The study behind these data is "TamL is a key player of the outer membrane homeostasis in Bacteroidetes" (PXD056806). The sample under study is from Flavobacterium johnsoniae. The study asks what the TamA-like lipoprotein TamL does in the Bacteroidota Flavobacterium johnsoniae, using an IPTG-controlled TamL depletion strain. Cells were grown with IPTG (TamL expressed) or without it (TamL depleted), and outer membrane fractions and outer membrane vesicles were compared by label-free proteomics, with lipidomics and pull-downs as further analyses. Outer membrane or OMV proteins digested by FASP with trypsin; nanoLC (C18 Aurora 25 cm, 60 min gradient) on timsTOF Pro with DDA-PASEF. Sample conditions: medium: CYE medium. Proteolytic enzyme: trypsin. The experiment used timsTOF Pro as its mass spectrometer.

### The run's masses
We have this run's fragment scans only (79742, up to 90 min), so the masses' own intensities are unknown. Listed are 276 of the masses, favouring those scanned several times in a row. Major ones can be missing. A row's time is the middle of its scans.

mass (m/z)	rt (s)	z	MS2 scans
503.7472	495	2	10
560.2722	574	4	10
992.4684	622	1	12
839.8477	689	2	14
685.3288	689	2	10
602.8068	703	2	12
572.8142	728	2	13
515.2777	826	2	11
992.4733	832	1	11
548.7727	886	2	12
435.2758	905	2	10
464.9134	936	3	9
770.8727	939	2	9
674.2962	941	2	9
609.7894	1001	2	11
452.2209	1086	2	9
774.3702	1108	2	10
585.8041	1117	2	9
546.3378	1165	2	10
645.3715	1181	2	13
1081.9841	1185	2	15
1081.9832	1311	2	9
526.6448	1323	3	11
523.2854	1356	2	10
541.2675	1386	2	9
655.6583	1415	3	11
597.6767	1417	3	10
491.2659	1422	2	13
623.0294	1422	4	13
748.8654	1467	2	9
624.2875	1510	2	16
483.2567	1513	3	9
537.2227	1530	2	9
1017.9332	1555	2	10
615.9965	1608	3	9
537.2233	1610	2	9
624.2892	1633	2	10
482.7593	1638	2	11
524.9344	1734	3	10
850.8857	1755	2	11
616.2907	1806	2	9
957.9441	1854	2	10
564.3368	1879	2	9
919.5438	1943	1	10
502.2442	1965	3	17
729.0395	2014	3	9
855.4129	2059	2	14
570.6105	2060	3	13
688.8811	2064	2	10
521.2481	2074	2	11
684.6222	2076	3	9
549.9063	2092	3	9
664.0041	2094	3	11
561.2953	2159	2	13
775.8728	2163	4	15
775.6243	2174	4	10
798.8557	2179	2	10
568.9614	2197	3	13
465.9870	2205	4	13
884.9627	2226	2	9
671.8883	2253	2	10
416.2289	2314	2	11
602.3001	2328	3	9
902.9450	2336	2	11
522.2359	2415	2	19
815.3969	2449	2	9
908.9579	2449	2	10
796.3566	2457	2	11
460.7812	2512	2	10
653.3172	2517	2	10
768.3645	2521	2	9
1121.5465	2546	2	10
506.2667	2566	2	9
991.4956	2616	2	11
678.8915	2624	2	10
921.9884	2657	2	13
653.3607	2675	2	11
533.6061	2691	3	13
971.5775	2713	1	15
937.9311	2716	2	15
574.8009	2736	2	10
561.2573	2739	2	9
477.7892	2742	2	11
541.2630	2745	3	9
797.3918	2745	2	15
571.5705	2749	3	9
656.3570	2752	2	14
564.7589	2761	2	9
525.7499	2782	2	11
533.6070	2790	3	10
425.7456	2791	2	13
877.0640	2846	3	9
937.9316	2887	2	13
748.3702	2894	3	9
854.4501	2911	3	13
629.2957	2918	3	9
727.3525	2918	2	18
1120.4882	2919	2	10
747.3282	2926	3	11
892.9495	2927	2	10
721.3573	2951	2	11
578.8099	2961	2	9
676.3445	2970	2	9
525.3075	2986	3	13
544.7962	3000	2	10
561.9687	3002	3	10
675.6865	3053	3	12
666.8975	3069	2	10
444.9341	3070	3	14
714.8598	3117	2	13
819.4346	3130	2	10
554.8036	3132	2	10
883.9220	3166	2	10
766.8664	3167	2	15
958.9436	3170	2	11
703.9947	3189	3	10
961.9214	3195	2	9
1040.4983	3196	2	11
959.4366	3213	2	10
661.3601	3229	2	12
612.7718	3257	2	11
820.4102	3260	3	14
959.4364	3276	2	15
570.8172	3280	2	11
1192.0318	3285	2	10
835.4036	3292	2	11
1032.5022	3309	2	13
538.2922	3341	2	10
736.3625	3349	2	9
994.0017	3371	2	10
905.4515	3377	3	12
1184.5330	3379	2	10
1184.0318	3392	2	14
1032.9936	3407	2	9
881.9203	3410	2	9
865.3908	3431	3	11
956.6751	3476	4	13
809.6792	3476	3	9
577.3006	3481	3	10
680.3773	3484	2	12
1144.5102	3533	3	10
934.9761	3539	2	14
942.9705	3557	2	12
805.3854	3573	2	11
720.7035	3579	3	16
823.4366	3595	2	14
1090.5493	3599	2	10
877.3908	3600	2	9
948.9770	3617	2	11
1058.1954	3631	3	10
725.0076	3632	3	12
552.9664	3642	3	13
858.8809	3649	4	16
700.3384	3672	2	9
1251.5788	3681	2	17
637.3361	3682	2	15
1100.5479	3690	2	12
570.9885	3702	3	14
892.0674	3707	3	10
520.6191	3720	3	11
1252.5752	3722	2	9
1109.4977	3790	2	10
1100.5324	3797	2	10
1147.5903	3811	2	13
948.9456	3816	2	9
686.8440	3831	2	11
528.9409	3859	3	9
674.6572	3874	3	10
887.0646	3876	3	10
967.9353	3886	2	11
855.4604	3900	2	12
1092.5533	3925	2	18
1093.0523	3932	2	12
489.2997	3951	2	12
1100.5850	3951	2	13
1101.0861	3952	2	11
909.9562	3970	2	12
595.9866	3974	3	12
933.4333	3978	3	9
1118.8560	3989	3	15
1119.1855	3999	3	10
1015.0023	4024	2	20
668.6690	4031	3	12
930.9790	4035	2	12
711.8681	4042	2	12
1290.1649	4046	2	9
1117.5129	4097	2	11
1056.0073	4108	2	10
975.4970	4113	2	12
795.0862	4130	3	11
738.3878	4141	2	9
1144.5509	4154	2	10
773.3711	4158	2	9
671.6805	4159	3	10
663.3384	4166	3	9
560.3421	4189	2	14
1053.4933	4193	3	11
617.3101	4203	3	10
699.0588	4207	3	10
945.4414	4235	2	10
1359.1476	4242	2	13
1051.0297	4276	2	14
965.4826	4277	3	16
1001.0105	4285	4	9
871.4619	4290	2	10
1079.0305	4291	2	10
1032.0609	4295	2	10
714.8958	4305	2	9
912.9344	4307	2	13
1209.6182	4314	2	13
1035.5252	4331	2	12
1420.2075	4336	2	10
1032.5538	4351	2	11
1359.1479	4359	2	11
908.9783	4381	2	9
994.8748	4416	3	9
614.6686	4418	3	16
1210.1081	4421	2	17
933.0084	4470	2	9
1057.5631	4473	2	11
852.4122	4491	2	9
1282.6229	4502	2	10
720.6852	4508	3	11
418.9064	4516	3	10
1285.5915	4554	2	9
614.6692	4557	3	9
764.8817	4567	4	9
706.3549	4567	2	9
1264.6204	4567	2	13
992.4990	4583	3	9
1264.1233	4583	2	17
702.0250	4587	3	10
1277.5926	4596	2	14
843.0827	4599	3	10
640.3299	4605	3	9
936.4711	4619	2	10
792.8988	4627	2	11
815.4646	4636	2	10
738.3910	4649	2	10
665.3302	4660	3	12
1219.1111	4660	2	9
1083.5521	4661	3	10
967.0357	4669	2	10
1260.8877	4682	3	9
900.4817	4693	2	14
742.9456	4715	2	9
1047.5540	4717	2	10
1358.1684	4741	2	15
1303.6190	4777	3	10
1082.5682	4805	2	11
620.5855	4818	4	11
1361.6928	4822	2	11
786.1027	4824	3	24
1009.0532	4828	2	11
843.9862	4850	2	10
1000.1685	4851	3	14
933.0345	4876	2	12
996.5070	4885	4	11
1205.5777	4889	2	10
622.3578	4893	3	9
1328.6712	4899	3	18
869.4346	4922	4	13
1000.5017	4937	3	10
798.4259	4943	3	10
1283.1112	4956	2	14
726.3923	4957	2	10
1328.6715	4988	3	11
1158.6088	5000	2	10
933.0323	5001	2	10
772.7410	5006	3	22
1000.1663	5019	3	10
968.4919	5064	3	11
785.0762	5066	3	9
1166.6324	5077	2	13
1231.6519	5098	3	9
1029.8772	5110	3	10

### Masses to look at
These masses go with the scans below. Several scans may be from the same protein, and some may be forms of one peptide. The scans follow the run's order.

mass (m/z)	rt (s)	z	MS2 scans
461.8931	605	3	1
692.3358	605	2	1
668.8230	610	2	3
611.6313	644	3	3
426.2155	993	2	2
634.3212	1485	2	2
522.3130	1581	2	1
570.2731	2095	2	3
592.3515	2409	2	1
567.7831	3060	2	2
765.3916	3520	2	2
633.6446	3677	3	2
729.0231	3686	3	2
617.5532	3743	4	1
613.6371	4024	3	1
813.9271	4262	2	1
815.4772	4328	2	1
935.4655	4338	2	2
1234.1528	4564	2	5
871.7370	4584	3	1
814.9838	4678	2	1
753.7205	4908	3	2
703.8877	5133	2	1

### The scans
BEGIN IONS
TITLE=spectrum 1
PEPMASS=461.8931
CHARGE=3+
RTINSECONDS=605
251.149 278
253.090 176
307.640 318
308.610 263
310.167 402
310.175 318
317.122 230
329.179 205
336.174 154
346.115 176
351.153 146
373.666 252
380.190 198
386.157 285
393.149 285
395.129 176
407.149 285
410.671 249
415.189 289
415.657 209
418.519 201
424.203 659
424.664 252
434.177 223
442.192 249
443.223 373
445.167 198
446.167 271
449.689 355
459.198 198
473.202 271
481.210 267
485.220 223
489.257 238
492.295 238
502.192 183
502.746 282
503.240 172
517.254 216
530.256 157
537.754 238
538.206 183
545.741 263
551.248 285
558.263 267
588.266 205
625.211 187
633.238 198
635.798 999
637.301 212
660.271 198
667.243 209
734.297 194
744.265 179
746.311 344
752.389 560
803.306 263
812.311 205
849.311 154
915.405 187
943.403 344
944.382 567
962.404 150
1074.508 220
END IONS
Fragment matches: 310.175: y2 +YK; 752.389: y6; 502.746: y8^2+ +HD; 635.798: y10^2+ +HE; 251.149: b2 +IH; 380.190: b3 +E; 517.254: b4 +H; 746.311: b6 +DN; 373.666: b6^2+; 481.210: b8^2+ +TN; 1074.508: b9 +L; 537.754: b9^2+; 558.263: y9-H2O^2+; 307.640: b5-H2O^2+; 415.189: b7-H2O^2+; 943.403: b8-H2O; 944.382: b8-NH3; 489.257: a4; 443.223: internal-NTNL; 445.167: internal-DNTN
Hits:
1. IHEHDNTNLYK, 0.99

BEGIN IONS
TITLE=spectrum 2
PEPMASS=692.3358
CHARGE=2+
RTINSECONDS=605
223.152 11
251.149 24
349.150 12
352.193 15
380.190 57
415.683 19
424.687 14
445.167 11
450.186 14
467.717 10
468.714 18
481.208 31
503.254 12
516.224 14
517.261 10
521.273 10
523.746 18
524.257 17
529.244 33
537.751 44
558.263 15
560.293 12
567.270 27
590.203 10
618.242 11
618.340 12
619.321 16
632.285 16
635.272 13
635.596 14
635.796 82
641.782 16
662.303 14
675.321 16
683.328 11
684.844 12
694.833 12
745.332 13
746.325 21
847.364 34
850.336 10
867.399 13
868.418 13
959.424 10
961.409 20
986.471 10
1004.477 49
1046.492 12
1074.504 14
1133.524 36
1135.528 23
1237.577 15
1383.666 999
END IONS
Same neutral mass as scan 1, at another charge and at about the same time. Recurring here: scan 1's b2, b3, b4, b6, b8^2+, b9, b9^2+ and y10^2+.
Fragment matches: 1004.477: y8; 1133.524: y9 +E; 567.270: y9^2+; 635.796: y10^2+ +H; 251.149: b2 +IH; 380.190: b3 +E; 517.261: b4 +H; 632.285: b5 +D; 746.325: b6 +N; 847.364: b7 +T; 961.409: b8 +N; 481.208: b8^2+; 1074.504: b9 +L; 537.751: b9^2+; 1237.577: b10 +Y; 986.471: y8-H2O; 558.263: y9-H2O^2+; 415.683: b7-NH3^2+; 529.244: b9-NH3^2+; 223.152: a2; 352.193: a3; 683.328: p-H2O^2+; 1383.666: p; 445.167: internal-DNTN
Hits:
1. IHEHDNTNLYK, 0.99

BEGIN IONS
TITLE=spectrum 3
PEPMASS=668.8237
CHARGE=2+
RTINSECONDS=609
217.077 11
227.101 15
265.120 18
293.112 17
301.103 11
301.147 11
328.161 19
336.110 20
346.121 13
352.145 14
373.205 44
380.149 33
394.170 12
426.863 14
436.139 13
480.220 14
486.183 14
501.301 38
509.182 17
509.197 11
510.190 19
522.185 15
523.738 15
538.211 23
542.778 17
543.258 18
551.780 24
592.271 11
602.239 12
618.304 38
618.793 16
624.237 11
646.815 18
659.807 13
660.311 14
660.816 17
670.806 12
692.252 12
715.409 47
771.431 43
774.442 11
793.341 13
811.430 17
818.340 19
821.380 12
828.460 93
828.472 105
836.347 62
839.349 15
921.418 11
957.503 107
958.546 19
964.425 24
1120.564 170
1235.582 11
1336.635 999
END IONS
Fragment matches: 373.205: y3 +PEK; 501.301: y4 +K; 771.431: y7 +GNV; 828.460: y8 +G; 957.503: y9 +E; 1120.564: y10 +Y; 1235.582: y11 +D; 618.304: y11^2+; 380.149: b3 +TDY; 509.182: b4 +E; 836.347: b8; 964.425: b9 +K; 811.430: y8-NH3; 551.780: y10-H2O^2+; 818.340: b8-H2O; 352.145: a3; 659.807: p-H2O^2+; 660.311: p-NH3^2+; 1336.635: p; 328.161: internal-GGNV; 660.816: p-NH3^2+ isotope
Hits:
1. TDYEGGNVKPEK, 0.99

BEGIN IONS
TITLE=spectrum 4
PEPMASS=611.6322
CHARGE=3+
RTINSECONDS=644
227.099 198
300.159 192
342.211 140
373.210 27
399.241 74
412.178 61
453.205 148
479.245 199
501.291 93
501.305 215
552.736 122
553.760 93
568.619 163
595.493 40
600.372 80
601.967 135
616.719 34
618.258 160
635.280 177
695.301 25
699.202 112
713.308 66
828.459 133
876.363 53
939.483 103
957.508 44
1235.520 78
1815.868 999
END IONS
Compared with scan 3, this peptide measures about 496.24 Da heavier. The peaks in common include that scan's y3, y4, y8 and y9.
Fragment matches: 373.210: y3 +PEK; 501.305: y4 +K; 600.372: y5 +V; 828.459: y8 +GGN; 957.508: y9 +E; 479.245: y9^2+; 568.619: y15^3+; 227.099: b2 +EP; 713.308: b6; 939.483: y9-H2O; 695.301: b6-H2O; 342.211: internal-NVK
Hits:
1. EPNRTDYEGGNVKPEK, 0.90

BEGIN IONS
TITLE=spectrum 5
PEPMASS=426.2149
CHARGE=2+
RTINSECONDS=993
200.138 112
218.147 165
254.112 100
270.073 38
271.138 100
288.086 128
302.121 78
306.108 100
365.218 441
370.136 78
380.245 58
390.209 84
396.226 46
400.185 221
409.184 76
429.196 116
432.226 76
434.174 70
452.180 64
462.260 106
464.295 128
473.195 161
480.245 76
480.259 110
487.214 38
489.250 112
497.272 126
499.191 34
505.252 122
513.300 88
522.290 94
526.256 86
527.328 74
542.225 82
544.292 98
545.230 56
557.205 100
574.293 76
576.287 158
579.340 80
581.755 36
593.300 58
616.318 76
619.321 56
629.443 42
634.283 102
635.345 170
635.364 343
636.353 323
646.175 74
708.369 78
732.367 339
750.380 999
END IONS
Fragment matches: 218.147: y2 +AK; 365.218: y3 +F; 464.295: y4 +V; 635.345: y6 +GN; 750.380: y7 +D; 487.214: b5; 634.283: b6 +F; 200.138: y2-H2O; 732.367: y7-H2O; 370.136: b4-H2O; 271.138: internal-GNV; 432.226: internal-NVFA
Hits:
1. TDGNVFAK, 0.98

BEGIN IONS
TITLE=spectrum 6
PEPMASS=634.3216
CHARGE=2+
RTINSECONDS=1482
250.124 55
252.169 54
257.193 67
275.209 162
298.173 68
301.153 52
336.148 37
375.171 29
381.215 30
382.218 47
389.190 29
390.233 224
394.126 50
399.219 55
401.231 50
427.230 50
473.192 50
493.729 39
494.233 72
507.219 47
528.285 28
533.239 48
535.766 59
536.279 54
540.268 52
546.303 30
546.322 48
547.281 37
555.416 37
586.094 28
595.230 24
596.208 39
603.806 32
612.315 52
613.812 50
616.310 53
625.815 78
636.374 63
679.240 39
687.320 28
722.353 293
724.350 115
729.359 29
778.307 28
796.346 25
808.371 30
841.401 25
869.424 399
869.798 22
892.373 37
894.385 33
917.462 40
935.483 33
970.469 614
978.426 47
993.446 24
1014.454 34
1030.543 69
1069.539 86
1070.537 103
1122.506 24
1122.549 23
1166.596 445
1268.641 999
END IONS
Fragment matches: 275.209: y2 +KK; 390.233: y3 +D; 722.353: y6 +SNM; 869.424: y7 +F; 970.469: y8 +T; 1069.539: y9 +V; 1166.596: y10 +P; 298.173: b3 +TPV; 399.219: b4 +T; 546.303: b5 +F; 993.446: b9; 381.215: b4-H2O; 528.285: b5-H2O; 729.359: b7-H2O; 625.815: p-NH3^2+; 375.171: internal-MDK; 1070.537: y9 isotope
Hits:
1. TPVTFSNMDKK, 0.99

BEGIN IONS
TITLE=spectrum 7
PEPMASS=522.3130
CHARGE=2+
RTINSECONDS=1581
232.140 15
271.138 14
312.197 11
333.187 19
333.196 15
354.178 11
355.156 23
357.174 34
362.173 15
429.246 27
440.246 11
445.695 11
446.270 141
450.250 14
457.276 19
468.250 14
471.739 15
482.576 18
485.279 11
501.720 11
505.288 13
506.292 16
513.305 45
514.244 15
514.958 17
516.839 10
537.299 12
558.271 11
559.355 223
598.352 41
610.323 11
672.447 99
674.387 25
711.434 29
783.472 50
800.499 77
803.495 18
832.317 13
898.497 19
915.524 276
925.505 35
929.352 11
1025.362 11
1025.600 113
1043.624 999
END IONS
Fragment matches: 232.140: y2 +GR; 333.187: y3 +T; 446.270: y4 +L; 559.355: y5 +I; 672.447: y6 +L; 800.499: y7 +Q; 915.524: y8 +D; 485.279: b4; 598.352: b5 +I; 711.434: b6 +L; 429.246: y4-NH3; 783.472: y7-NH3; 898.497: y8-NH3; 354.178: b3-H2O; 355.156: b3-NH3; 468.250: b4-NH3; 457.276: a4; 513.305: p-H2O^2+; 1043.624: p; 357.174: internal-DQL
Hits:
1. KDQLILTGR, 0.99

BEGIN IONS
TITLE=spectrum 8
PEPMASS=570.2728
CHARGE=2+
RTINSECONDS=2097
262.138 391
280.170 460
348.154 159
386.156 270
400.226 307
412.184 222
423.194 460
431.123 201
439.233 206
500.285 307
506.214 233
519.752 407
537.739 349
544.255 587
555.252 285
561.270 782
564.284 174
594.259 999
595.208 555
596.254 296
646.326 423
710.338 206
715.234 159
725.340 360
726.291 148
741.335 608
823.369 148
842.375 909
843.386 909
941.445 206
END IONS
Compared with scan 6, the neutral mass is about 128.10 Da lighter. Shifted by that mass: that scan's y3 to 262.138 (y2 here), y6 to 594.259 (y5 here), y7 to 741.335 (y6 here), y8 to 842.375 (y7 here), y9 to 941.445 (y8 here).
Fragment matches: 262.138: y2 +DK; 594.259: y5 +SNM; 741.335: y6 +F; 842.375: y7 +T; 941.445: y8 +V; 519.752: y9^2+ +P; 280.170: b3-H2O; 561.270: p-H2O^2+; 646.326: internal-PVTFSN
Hits:
1. TPVTFSNMDK, 0.99

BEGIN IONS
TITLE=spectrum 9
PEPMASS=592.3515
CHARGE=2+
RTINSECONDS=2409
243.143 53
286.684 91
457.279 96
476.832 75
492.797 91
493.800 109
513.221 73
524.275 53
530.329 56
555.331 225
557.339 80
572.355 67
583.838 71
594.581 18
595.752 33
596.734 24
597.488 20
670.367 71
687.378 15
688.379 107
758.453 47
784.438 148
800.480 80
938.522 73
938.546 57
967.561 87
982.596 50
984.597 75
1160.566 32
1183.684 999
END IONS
Fragment matches: 572.355: y5; 286.684: y5^2+; 687.378: y6 +D; 800.480: y7 +L; 457.279: y8^2+ +L; 984.597: y9 +A; 492.797: y9^2+; 938.546: b9; 555.331: y5-NH3; 670.367: y6-NH3; 967.561: y9-NH3; 243.143: a3; 583.838: p-NH3^2+; 1183.684: p
Hits:
1. AQALLDAVRAR, 0.99

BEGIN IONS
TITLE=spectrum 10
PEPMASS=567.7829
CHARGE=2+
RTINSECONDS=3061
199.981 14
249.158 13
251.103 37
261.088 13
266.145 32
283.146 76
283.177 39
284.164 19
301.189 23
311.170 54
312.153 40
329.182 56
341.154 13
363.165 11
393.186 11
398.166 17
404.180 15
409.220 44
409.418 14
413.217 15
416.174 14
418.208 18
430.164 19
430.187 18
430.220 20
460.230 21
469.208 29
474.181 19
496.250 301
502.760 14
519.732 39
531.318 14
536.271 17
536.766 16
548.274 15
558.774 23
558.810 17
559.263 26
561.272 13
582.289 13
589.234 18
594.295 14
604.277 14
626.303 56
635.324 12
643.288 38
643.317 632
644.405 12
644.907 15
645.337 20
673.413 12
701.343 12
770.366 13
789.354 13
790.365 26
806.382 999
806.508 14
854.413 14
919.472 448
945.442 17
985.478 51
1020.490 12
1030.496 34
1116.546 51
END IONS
Fragment matches: 409.220: y3 +YAR; 496.250: y4 +S; 643.317: y5 +F; 806.382: y6 +Y; 919.472: y7 +L; 460.230: y7^2+; 329.182: b3 +NTL; 789.354: y6-NH3; 311.170: b3-H2O; 312.153: b3-NH3; 301.189: a3; 558.774: p-H2O^2+; 559.263: p-NH3^2+; 251.103: internal-SY; 469.208: internal-FSYA
Hits:
1. NTLYFSYAR, 0.99

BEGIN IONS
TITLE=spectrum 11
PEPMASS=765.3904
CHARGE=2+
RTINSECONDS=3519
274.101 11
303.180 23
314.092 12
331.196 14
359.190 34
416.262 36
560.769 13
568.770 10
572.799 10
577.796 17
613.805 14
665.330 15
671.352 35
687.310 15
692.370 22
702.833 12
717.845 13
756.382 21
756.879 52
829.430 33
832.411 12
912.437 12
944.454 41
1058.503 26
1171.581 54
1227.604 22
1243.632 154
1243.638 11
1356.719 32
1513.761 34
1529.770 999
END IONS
Fragment matches: 303.180: y3 +AGR; 416.262: y4 +L; 692.370: y6 +FE; 829.430: y7 +H; 944.454: y8 +D; 1058.503: y9 +N; 1171.581: y10 +L; 671.352: y12^2+ +GL; 359.190: b4; 1227.604: b11; 331.196: a4; 756.382: p-H2O^2+; 756.879: p-NH3^2+; 1529.770: p
Hits:
1. STGLLNDHFELAGR, 0.99

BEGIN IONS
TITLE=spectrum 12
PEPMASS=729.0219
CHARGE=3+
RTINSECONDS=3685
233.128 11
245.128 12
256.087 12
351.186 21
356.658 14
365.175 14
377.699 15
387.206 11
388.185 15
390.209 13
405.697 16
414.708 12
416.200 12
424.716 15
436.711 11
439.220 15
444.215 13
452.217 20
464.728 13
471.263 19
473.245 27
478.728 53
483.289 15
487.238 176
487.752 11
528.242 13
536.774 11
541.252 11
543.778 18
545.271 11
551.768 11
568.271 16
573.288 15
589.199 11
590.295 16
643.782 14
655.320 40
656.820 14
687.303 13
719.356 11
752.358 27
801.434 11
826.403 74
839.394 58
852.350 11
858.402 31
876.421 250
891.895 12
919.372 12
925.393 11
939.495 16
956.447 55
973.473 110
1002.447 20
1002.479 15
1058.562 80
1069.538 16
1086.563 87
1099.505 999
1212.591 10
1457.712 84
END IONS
Fragment matches: 752.358: y6; 839.394: y7 +S; 1002.447: y8 +Y; 1099.505: y9 +P; 1212.591: y10 +I; 655.320: y11^2+ +P; 365.175: b7^2+; 876.421: b8 +F; 973.473: b9 +P; 487.238: b9^2+; 1086.563: b10 +I; 543.778: b10^2+; 541.252: y9-H2O^2+; 858.402: b8-H2O; 956.447: b9-NH3; 478.728: b9-NH3^2+; 1069.538: b10-NH3; 1058.562: a10; 245.128: internal-FP; 471.263: internal-PIPY
Hits:
1. TANKNEAFPIPYSEFNNTK, 0.90

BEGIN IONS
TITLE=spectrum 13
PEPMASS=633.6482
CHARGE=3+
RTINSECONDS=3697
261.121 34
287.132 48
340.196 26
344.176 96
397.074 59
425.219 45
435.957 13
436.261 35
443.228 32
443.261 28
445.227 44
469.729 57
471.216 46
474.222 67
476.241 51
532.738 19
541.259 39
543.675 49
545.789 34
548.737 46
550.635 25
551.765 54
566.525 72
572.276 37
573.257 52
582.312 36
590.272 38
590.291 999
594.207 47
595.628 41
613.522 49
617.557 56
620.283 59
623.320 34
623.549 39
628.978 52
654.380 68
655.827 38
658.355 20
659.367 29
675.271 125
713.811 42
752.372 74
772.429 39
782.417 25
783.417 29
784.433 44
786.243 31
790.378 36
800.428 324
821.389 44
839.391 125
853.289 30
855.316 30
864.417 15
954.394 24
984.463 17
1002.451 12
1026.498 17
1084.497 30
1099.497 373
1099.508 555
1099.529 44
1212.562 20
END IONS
Compared with scan 12, this peptide measures about 286.12 Da lighter. The peaks in common include that scan's y6, y7, y8 and y9. Shifted by that mass, divided by the ion's charge: scan 12's b8 to 590.291 (b5 here), b9^2+ to 344.176 (b6^2+ here), b10 to 800.428 (b7 here).
Fragment matches: 476.241: y4; 623.320: y5 +F; 752.372: y6 +E; 839.391: y7 +S; 1002.451: y8 +Y; 1099.508: y9 +P; 443.228: b4; 590.291: b5 +F; 344.176: b6^2+ +P; 800.428: b7 +I; 821.389: y7-H2O; 541.259: y9-H2O^2+; 425.219: b4-H2O; 572.276: b5-H2O; 573.257: b5-NH3; 287.132: b5-NH3^2+; 782.417: b7-H2O; 783.417: b7-NH3; 261.121: internal-PY
Hits:
1. KNEAFPIPYSEFNNTK, 0.99

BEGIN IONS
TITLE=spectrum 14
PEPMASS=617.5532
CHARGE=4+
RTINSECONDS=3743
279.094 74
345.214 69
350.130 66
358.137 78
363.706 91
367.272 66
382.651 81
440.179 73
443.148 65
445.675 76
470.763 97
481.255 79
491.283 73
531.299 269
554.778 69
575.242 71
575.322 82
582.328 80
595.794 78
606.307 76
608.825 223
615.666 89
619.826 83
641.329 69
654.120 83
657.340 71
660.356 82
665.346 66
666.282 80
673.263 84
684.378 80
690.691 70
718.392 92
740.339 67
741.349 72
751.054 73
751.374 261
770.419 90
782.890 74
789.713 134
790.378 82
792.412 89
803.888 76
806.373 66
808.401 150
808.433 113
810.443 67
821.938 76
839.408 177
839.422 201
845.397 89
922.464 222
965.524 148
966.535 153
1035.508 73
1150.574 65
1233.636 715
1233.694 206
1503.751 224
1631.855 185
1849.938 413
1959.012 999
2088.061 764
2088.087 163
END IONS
Against scan 3, the neutral mass is about 1130.55 Da heavier. Moved by the same mass: that scan's y3 to 1503.751 (y12 here), y4 to 1631.855 (y13 here), y8 to 1959.012 (y17 here), y9 to 2088.061 (y18 here).
Fragment matches: 531.299: y4; 660.356: y5 +E; 1503.751: y12; 1631.855: y13 +K; 615.666: y15^3+ +NV; 1959.012: y17 +GG; 2088.061: y18 +E; 751.054: y19^3+ +Y; 790.378: y6-NH3; 1035.508: y18-H2O^2+; 358.137: internal-EGGN; 582.328: internal-PEKLN
Hits:
1. TDYEGGNVKPEKLNDFELGWR, 0.90

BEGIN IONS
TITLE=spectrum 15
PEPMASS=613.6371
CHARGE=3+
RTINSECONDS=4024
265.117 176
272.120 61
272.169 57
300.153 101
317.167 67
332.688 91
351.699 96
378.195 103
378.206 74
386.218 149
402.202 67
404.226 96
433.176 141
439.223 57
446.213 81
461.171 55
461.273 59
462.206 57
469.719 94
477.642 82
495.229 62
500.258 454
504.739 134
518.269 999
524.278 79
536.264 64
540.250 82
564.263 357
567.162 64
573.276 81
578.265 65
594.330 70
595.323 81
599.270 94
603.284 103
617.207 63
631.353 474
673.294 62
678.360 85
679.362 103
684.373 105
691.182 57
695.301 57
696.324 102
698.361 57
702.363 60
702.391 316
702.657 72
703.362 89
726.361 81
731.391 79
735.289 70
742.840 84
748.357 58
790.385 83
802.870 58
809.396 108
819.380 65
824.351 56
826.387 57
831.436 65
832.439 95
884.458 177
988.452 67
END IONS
Fragment matches: 404.226: y4; 518.269: y6 +GG; 631.353: y7 +L; 702.391: y8 +A; 351.699: y8^2+; 831.436: y9 +E; 300.153: b3 +LAD; 564.263: b5 +TY; 386.218: y4-H2O; 500.258: y6-H2O; 684.373: y8-H2O; 884.458: y10-H2O; 819.380: y16-NH3^2+; 790.385: b7-H2O; 265.117: internal-TY; 378.206: internal-TYL; 461.171: internal-MEAE
Hits:
1. LADTYLMEAEALGGTGAR, 0.90

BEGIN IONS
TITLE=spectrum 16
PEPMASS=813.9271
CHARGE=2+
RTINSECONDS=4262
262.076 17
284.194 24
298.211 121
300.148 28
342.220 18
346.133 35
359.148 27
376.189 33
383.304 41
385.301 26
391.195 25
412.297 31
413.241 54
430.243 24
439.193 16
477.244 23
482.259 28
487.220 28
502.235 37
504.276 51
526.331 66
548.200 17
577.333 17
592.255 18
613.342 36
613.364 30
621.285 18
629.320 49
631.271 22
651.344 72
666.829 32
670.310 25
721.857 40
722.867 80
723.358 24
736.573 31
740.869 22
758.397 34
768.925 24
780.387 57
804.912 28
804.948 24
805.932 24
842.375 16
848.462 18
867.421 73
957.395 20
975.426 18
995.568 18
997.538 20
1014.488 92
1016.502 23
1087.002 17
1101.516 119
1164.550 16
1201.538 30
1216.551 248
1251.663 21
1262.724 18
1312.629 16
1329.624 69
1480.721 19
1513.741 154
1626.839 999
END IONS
Fragment matches: 376.189: y3 +DNK; 504.276: y4 +K; 651.344: y5 +F; 780.387: y6 +E; 867.421: y7 +S; 1014.488: y8 +F; 1101.516: y9 +S; 1216.551: y10 +D; 1329.624: y11 +I; 721.857: y12^2+ +L; 1513.741: y13 +A; 298.211: b3 +LAL; 526.331: b5 +ID; 613.364: b6 +S; 1251.663: b11; 1480.721: b13 +DN; 740.869: b13^2+; 1312.629: y11-NH3; 804.912: p-H2O^2+; 1626.839: p; 391.195: internal-FKD; 413.241: internal-ALID
Hits:
1. LALIDSFSEFKDNK, 0.99

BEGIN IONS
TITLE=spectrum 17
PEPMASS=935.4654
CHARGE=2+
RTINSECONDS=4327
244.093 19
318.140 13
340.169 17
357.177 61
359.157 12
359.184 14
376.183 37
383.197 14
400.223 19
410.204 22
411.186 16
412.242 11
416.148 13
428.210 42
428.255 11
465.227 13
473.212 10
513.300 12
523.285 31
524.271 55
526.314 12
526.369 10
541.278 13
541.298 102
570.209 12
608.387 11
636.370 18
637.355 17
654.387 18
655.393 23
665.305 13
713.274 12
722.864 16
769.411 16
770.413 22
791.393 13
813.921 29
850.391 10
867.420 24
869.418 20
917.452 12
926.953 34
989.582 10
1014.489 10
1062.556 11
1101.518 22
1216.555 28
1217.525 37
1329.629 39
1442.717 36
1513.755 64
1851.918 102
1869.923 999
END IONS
Against scan 16, this peptide measures about 243.08 Da heavier. Shared peaks include scan 16's y3, y7, y8, y9, y10, y11 and y13. Shifted by that mass: that scan's b3 to 541.298 (b5 here), b5 to 769.411 (b7 here).
Fragment matches: 376.183: y3 +DNK; 867.420: y7; 1014.489: y8 +F; 1101.518: y9 +S; 1216.555: y10 +D; 1329.629: y11 +I; 1442.717: y12 +L; 1513.755: y13 +A; 813.921: y14^2+ +L; 244.093: b2 +EN; 357.177: b3 +L; 428.210: b4 +A; 541.298: b5 +L; 654.387: b6 +I; 769.411: b7 +D; 359.157: y3-NH3; 850.391: y7-NH3; 410.204: b4-H2O; 411.186: b4-NH3; 523.285: b5-H2O; 524.271: b5-NH3; 636.370: b6-H2O; 637.355: b6-NH3; 513.300: a5; 926.953: p-NH3^2+; 1869.923: p
Hits:
1. ENLALIDSFSEFKDNK, 0.99

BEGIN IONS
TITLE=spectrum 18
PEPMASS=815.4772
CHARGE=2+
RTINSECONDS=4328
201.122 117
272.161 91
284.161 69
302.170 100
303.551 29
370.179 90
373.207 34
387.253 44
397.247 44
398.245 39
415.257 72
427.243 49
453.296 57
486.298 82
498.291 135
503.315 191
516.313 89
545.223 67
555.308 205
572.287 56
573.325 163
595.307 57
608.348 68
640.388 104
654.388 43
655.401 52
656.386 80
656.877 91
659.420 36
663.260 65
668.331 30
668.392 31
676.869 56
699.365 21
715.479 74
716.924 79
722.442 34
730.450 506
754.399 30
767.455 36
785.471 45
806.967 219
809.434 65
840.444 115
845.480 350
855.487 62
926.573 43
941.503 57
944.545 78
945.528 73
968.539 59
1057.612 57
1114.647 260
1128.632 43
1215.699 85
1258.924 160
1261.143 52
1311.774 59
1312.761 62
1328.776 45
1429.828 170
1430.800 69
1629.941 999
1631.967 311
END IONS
Fragment matches: 503.315: y4; 730.450: y6 +NI; 845.480: y7 +N[Deamidated]; 944.545: y8 +V; 1057.612: y9 +L; 1114.647: y10 +G; 1215.699: y11 +T; 608.348: y11^2+; 1328.776: y12 +I; 1429.828: y13 +T; 201.122: b2 +SI; 302.170: b3 +T; 415.257: b4 +I; 516.313: b5 +T; 573.325: b6 +G; 785.471: b8 +LV; 373.207: y3-NH3; 486.298: y4-NH3; 1311.774: y12-NH3; 656.386: y12-NH3^2+; 284.161: b3-H2O; 397.247: b4-H2O; 498.291: b5-H2O; 555.308: b6-H2O; 668.392: b7-H2O; 767.455: b8-H2O; 806.967: p-NH3^2+; 1629.941: p; 272.161: internal-ITG
Hits:
1. SITITGLVN[Deamidated]NILDKK, 0.95

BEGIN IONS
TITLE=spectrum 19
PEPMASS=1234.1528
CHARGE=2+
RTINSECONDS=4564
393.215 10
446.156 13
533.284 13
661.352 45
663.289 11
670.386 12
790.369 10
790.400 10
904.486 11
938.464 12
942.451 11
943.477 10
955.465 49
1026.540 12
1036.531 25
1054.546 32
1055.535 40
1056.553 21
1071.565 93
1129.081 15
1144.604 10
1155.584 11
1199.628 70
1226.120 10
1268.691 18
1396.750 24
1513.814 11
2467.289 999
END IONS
Fragment matches: no ion series assigned
Hits: not identified

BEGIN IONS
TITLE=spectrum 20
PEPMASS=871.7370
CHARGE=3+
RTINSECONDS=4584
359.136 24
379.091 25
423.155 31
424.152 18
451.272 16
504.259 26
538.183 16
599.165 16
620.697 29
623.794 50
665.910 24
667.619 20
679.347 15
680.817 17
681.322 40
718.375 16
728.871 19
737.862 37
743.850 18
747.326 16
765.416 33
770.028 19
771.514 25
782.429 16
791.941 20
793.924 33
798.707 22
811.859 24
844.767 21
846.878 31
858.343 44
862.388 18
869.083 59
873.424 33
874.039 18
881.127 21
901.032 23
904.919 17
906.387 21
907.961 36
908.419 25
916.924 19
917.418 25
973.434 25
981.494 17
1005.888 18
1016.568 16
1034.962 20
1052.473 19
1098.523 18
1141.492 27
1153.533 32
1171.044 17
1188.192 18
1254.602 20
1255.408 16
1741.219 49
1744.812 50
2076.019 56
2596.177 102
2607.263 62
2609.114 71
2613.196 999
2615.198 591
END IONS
Fragment matches: 623.794: y10^2+; 680.817: y11^2+ +N; 907.961: y15^2+; 981.494: y16^2+ +F; 2076.019: y17 +N; 1153.533: y19^2+ +DD; 423.155: b4; 538.183: b5 +D; 2613.196: p
Hits:
1. YGSDDNFDIIINPDKGDMEIWR, 0.90

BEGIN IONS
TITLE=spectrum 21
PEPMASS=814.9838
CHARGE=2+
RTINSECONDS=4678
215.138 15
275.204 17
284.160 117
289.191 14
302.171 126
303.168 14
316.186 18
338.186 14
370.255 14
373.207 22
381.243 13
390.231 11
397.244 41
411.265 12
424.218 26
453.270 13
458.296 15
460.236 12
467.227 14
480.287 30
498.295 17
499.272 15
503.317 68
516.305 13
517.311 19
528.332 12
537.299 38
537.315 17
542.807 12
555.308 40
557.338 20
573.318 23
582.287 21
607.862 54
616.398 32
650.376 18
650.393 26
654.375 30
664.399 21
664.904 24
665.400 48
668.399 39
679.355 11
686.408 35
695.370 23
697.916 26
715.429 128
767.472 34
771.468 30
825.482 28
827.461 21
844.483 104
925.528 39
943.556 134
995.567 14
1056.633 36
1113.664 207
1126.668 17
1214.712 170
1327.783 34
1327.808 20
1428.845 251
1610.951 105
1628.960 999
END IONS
Against scan 18, this peptide measures about 0.99 Da lighter. Recurring here: that scan's b3, b5, b6 and y4. Shifted by that mass: scan 18's y7 to 844.483, y8 to 943.556, y9 to 1056.633, y10 to 1113.664, y11 to 1214.712.
Fragment matches: 275.204: y2 +KK; 390.231: y3 +D; 503.317: y4 +L; 616.398: y5 +I; 844.483: y7 +NN; 943.556: y8 +V; 1056.633: y9 +L; 1113.664: y10 +G; 557.338: y10^2+; 1214.712: y11 +T; 607.862: y11^2+; 1327.783: y12 +I; 664.399: y12^2+; 1428.845: y13 +T; 771.468: y14^2+ +I; 302.171: b3 +SIT; 516.305: b5 +IT; 573.318: b6 +G; 686.408: b7 +L; 1126.668: b11; 373.207: y3-NH3; 827.461: y7-NH3; 925.528: y8-H2O; 284.160: b3-H2O; 397.244: b4-H2O; 498.295: b5-H2O; 555.308: b6-H2O; 668.399: b7-H2O; 767.472: b8-H2O; 995.567: b10-H2O; 1628.960: p; 215.138: internal-IT; 316.186: internal-TIT; 664.904: y12^2+ isotope
Hits:
1. SITITGLVNNILDKK, 0.99

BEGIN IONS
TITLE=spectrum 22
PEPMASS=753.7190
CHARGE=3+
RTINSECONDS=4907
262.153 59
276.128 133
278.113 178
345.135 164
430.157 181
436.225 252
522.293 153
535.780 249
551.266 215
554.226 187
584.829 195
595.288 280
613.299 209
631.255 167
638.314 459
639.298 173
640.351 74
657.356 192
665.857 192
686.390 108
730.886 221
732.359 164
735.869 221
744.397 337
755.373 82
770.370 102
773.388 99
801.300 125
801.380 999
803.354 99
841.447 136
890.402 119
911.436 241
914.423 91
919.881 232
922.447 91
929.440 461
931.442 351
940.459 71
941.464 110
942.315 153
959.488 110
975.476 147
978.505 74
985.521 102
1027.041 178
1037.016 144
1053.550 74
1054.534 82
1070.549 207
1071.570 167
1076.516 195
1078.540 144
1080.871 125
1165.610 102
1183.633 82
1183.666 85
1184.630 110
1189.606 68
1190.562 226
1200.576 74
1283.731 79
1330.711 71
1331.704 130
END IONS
Fragment matches: 638.314: y5; 801.380: y6 +Y; 929.440: y7 +Q; 1076.516: y8 +F; 1189.606: y9 +L; 595.288: y9^2+; 773.388: b6; 1070.549: b9 +PSI; 535.780: b9^2+; 1183.633: b10 +L; 1330.711: b11 +F; 665.857: b11^2+; 911.436: y7-H2O; 755.373: b6-H2O; 940.459: b8-NH3; 1165.610: b10-H2O; 554.226: internal-QYFD; 686.390: internal-PSILFQ; 1184.630: b10 isotope
Hits:
1. DKITWEPSILFQYFDQTK, 0.90

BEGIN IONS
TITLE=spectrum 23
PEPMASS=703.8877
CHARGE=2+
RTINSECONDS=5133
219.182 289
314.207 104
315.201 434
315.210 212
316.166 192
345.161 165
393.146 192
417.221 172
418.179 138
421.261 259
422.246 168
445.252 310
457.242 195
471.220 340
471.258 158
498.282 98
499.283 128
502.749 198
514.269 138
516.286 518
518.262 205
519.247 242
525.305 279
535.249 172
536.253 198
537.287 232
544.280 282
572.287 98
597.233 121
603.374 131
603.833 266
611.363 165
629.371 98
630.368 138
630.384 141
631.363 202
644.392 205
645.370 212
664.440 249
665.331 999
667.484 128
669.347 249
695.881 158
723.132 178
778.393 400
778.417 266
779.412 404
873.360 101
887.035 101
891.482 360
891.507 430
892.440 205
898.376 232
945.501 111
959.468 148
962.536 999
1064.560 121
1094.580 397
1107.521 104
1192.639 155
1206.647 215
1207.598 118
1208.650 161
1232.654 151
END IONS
Fragment matches: 421.261: y3 +VFR; 665.331: y5 +ED; 778.417: y6 +L; 891.482: y7 +I; 962.536: y8 +A; 1206.647: y10 +LM; 603.833: y10^2+; 314.207: b3 +VTL; 445.252: b4 +M; 516.286: b5 +A; 629.371: b6 +I; 1232.654: b11; 518.262: y4-H2O; 519.247: y4-NH3; 945.501: y8-NH3; 498.282: b5-H2O; 611.363: b6-H2O; 417.221: internal-TLMA
Hits:
1. VTLMAILEDVFR, 0.99

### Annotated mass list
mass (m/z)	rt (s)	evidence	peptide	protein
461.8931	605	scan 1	IHEHDNTNLYK	nusA
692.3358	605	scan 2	IHEHDNTNLYK	nusA
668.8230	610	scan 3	TDYEGGNVKPEK	TonB-dependent receptor (A5FJJ6)
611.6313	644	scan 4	EPNRTDYEGGNVKPEK	TonB-dependent receptor (A5FJJ6)
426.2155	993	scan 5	TDGNVFAK	TonB-dependent receptor (A5FJJ6)
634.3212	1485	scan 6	TPVTFSNMDKK	TonB-dependent receptor (A5FJJ6)
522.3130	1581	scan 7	KDQLILTGR	TonB-dependent receptor (A5FJJ6)
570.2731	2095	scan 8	TPVTFSNMDK	TonB-dependent receptor (A5FJJ6)
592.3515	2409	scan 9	AQALLDAVRAR	Starch-binding associating with outer membrane (A0A1M5GES7)
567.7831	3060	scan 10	NTLYFSYAR	TonB-dependent receptor (A5FJJ6)
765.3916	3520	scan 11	STGLLNDHFELAGR	TonB-dependent receptor (A5FJJ6)
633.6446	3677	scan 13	KNEAFPIPYSEFNNTK	Starch-binding associating with outer membrane (A0A1M5GES7)
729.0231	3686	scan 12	TANKNEAFPIPYSEFNNTK	Starch-binding associating with outer membrane (A0A1M5GES7)
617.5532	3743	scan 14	TDYEGGNVKPEKLNDFELGWR	TonB-dependent receptor (A5FJJ6)
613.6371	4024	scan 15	LADTYLMEAEALGGTGAR	Starch-binding associating with outer membrane (A0A1M5GES7)
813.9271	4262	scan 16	LALIDSFSEFKDNK	nusA
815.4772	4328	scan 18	SITITGLVN[Deamidated]NILDKK	TonB-dependent receptor (A5FJJ6)
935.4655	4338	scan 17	ENLALIDSFSEFKDNK	nusA
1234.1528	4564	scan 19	unknown	-
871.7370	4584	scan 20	YGSDDNFDIIINPDKGDMEIWR	nusA
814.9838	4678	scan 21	SITITGLVNNILDKK	TonB-dependent receptor (A5FJJ6)
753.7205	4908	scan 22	DKITWEPSILFQYFDQTK	Type IX secretion system membrane protein PorP/SprF (A5FJB8)
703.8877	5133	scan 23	VTLMAILEDVFR	nusA

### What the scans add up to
- Scans 1, 2, 16, 17, 20 and 23: 5 peptides of Transcription termination/antitermination protein NusA (nusA, A0A1M5G7I2). These scans cover residues 2-17, 22-33, 40-61 and 121-131 of its 417 residues.
- Scans 3, 4, 5, 6, 7, 8, 10, 11, 14, 18 and 21: 10 peptides of TonB-dependent receptor (Fjoh_1588, A5FJJ6). These scans cover residues 63-73, 203-216, 424-431, 484-492, 496-520, 538-546 and 672-686 of its 716 residues.
- Scans 9, 12, 13 and 15: 4 peptides of Starch-binding associating with outer membrane (SAMN05444388_101373, A0A1M5GES7). These scans cover residues 411-439 and 486-504 of its 511 residues.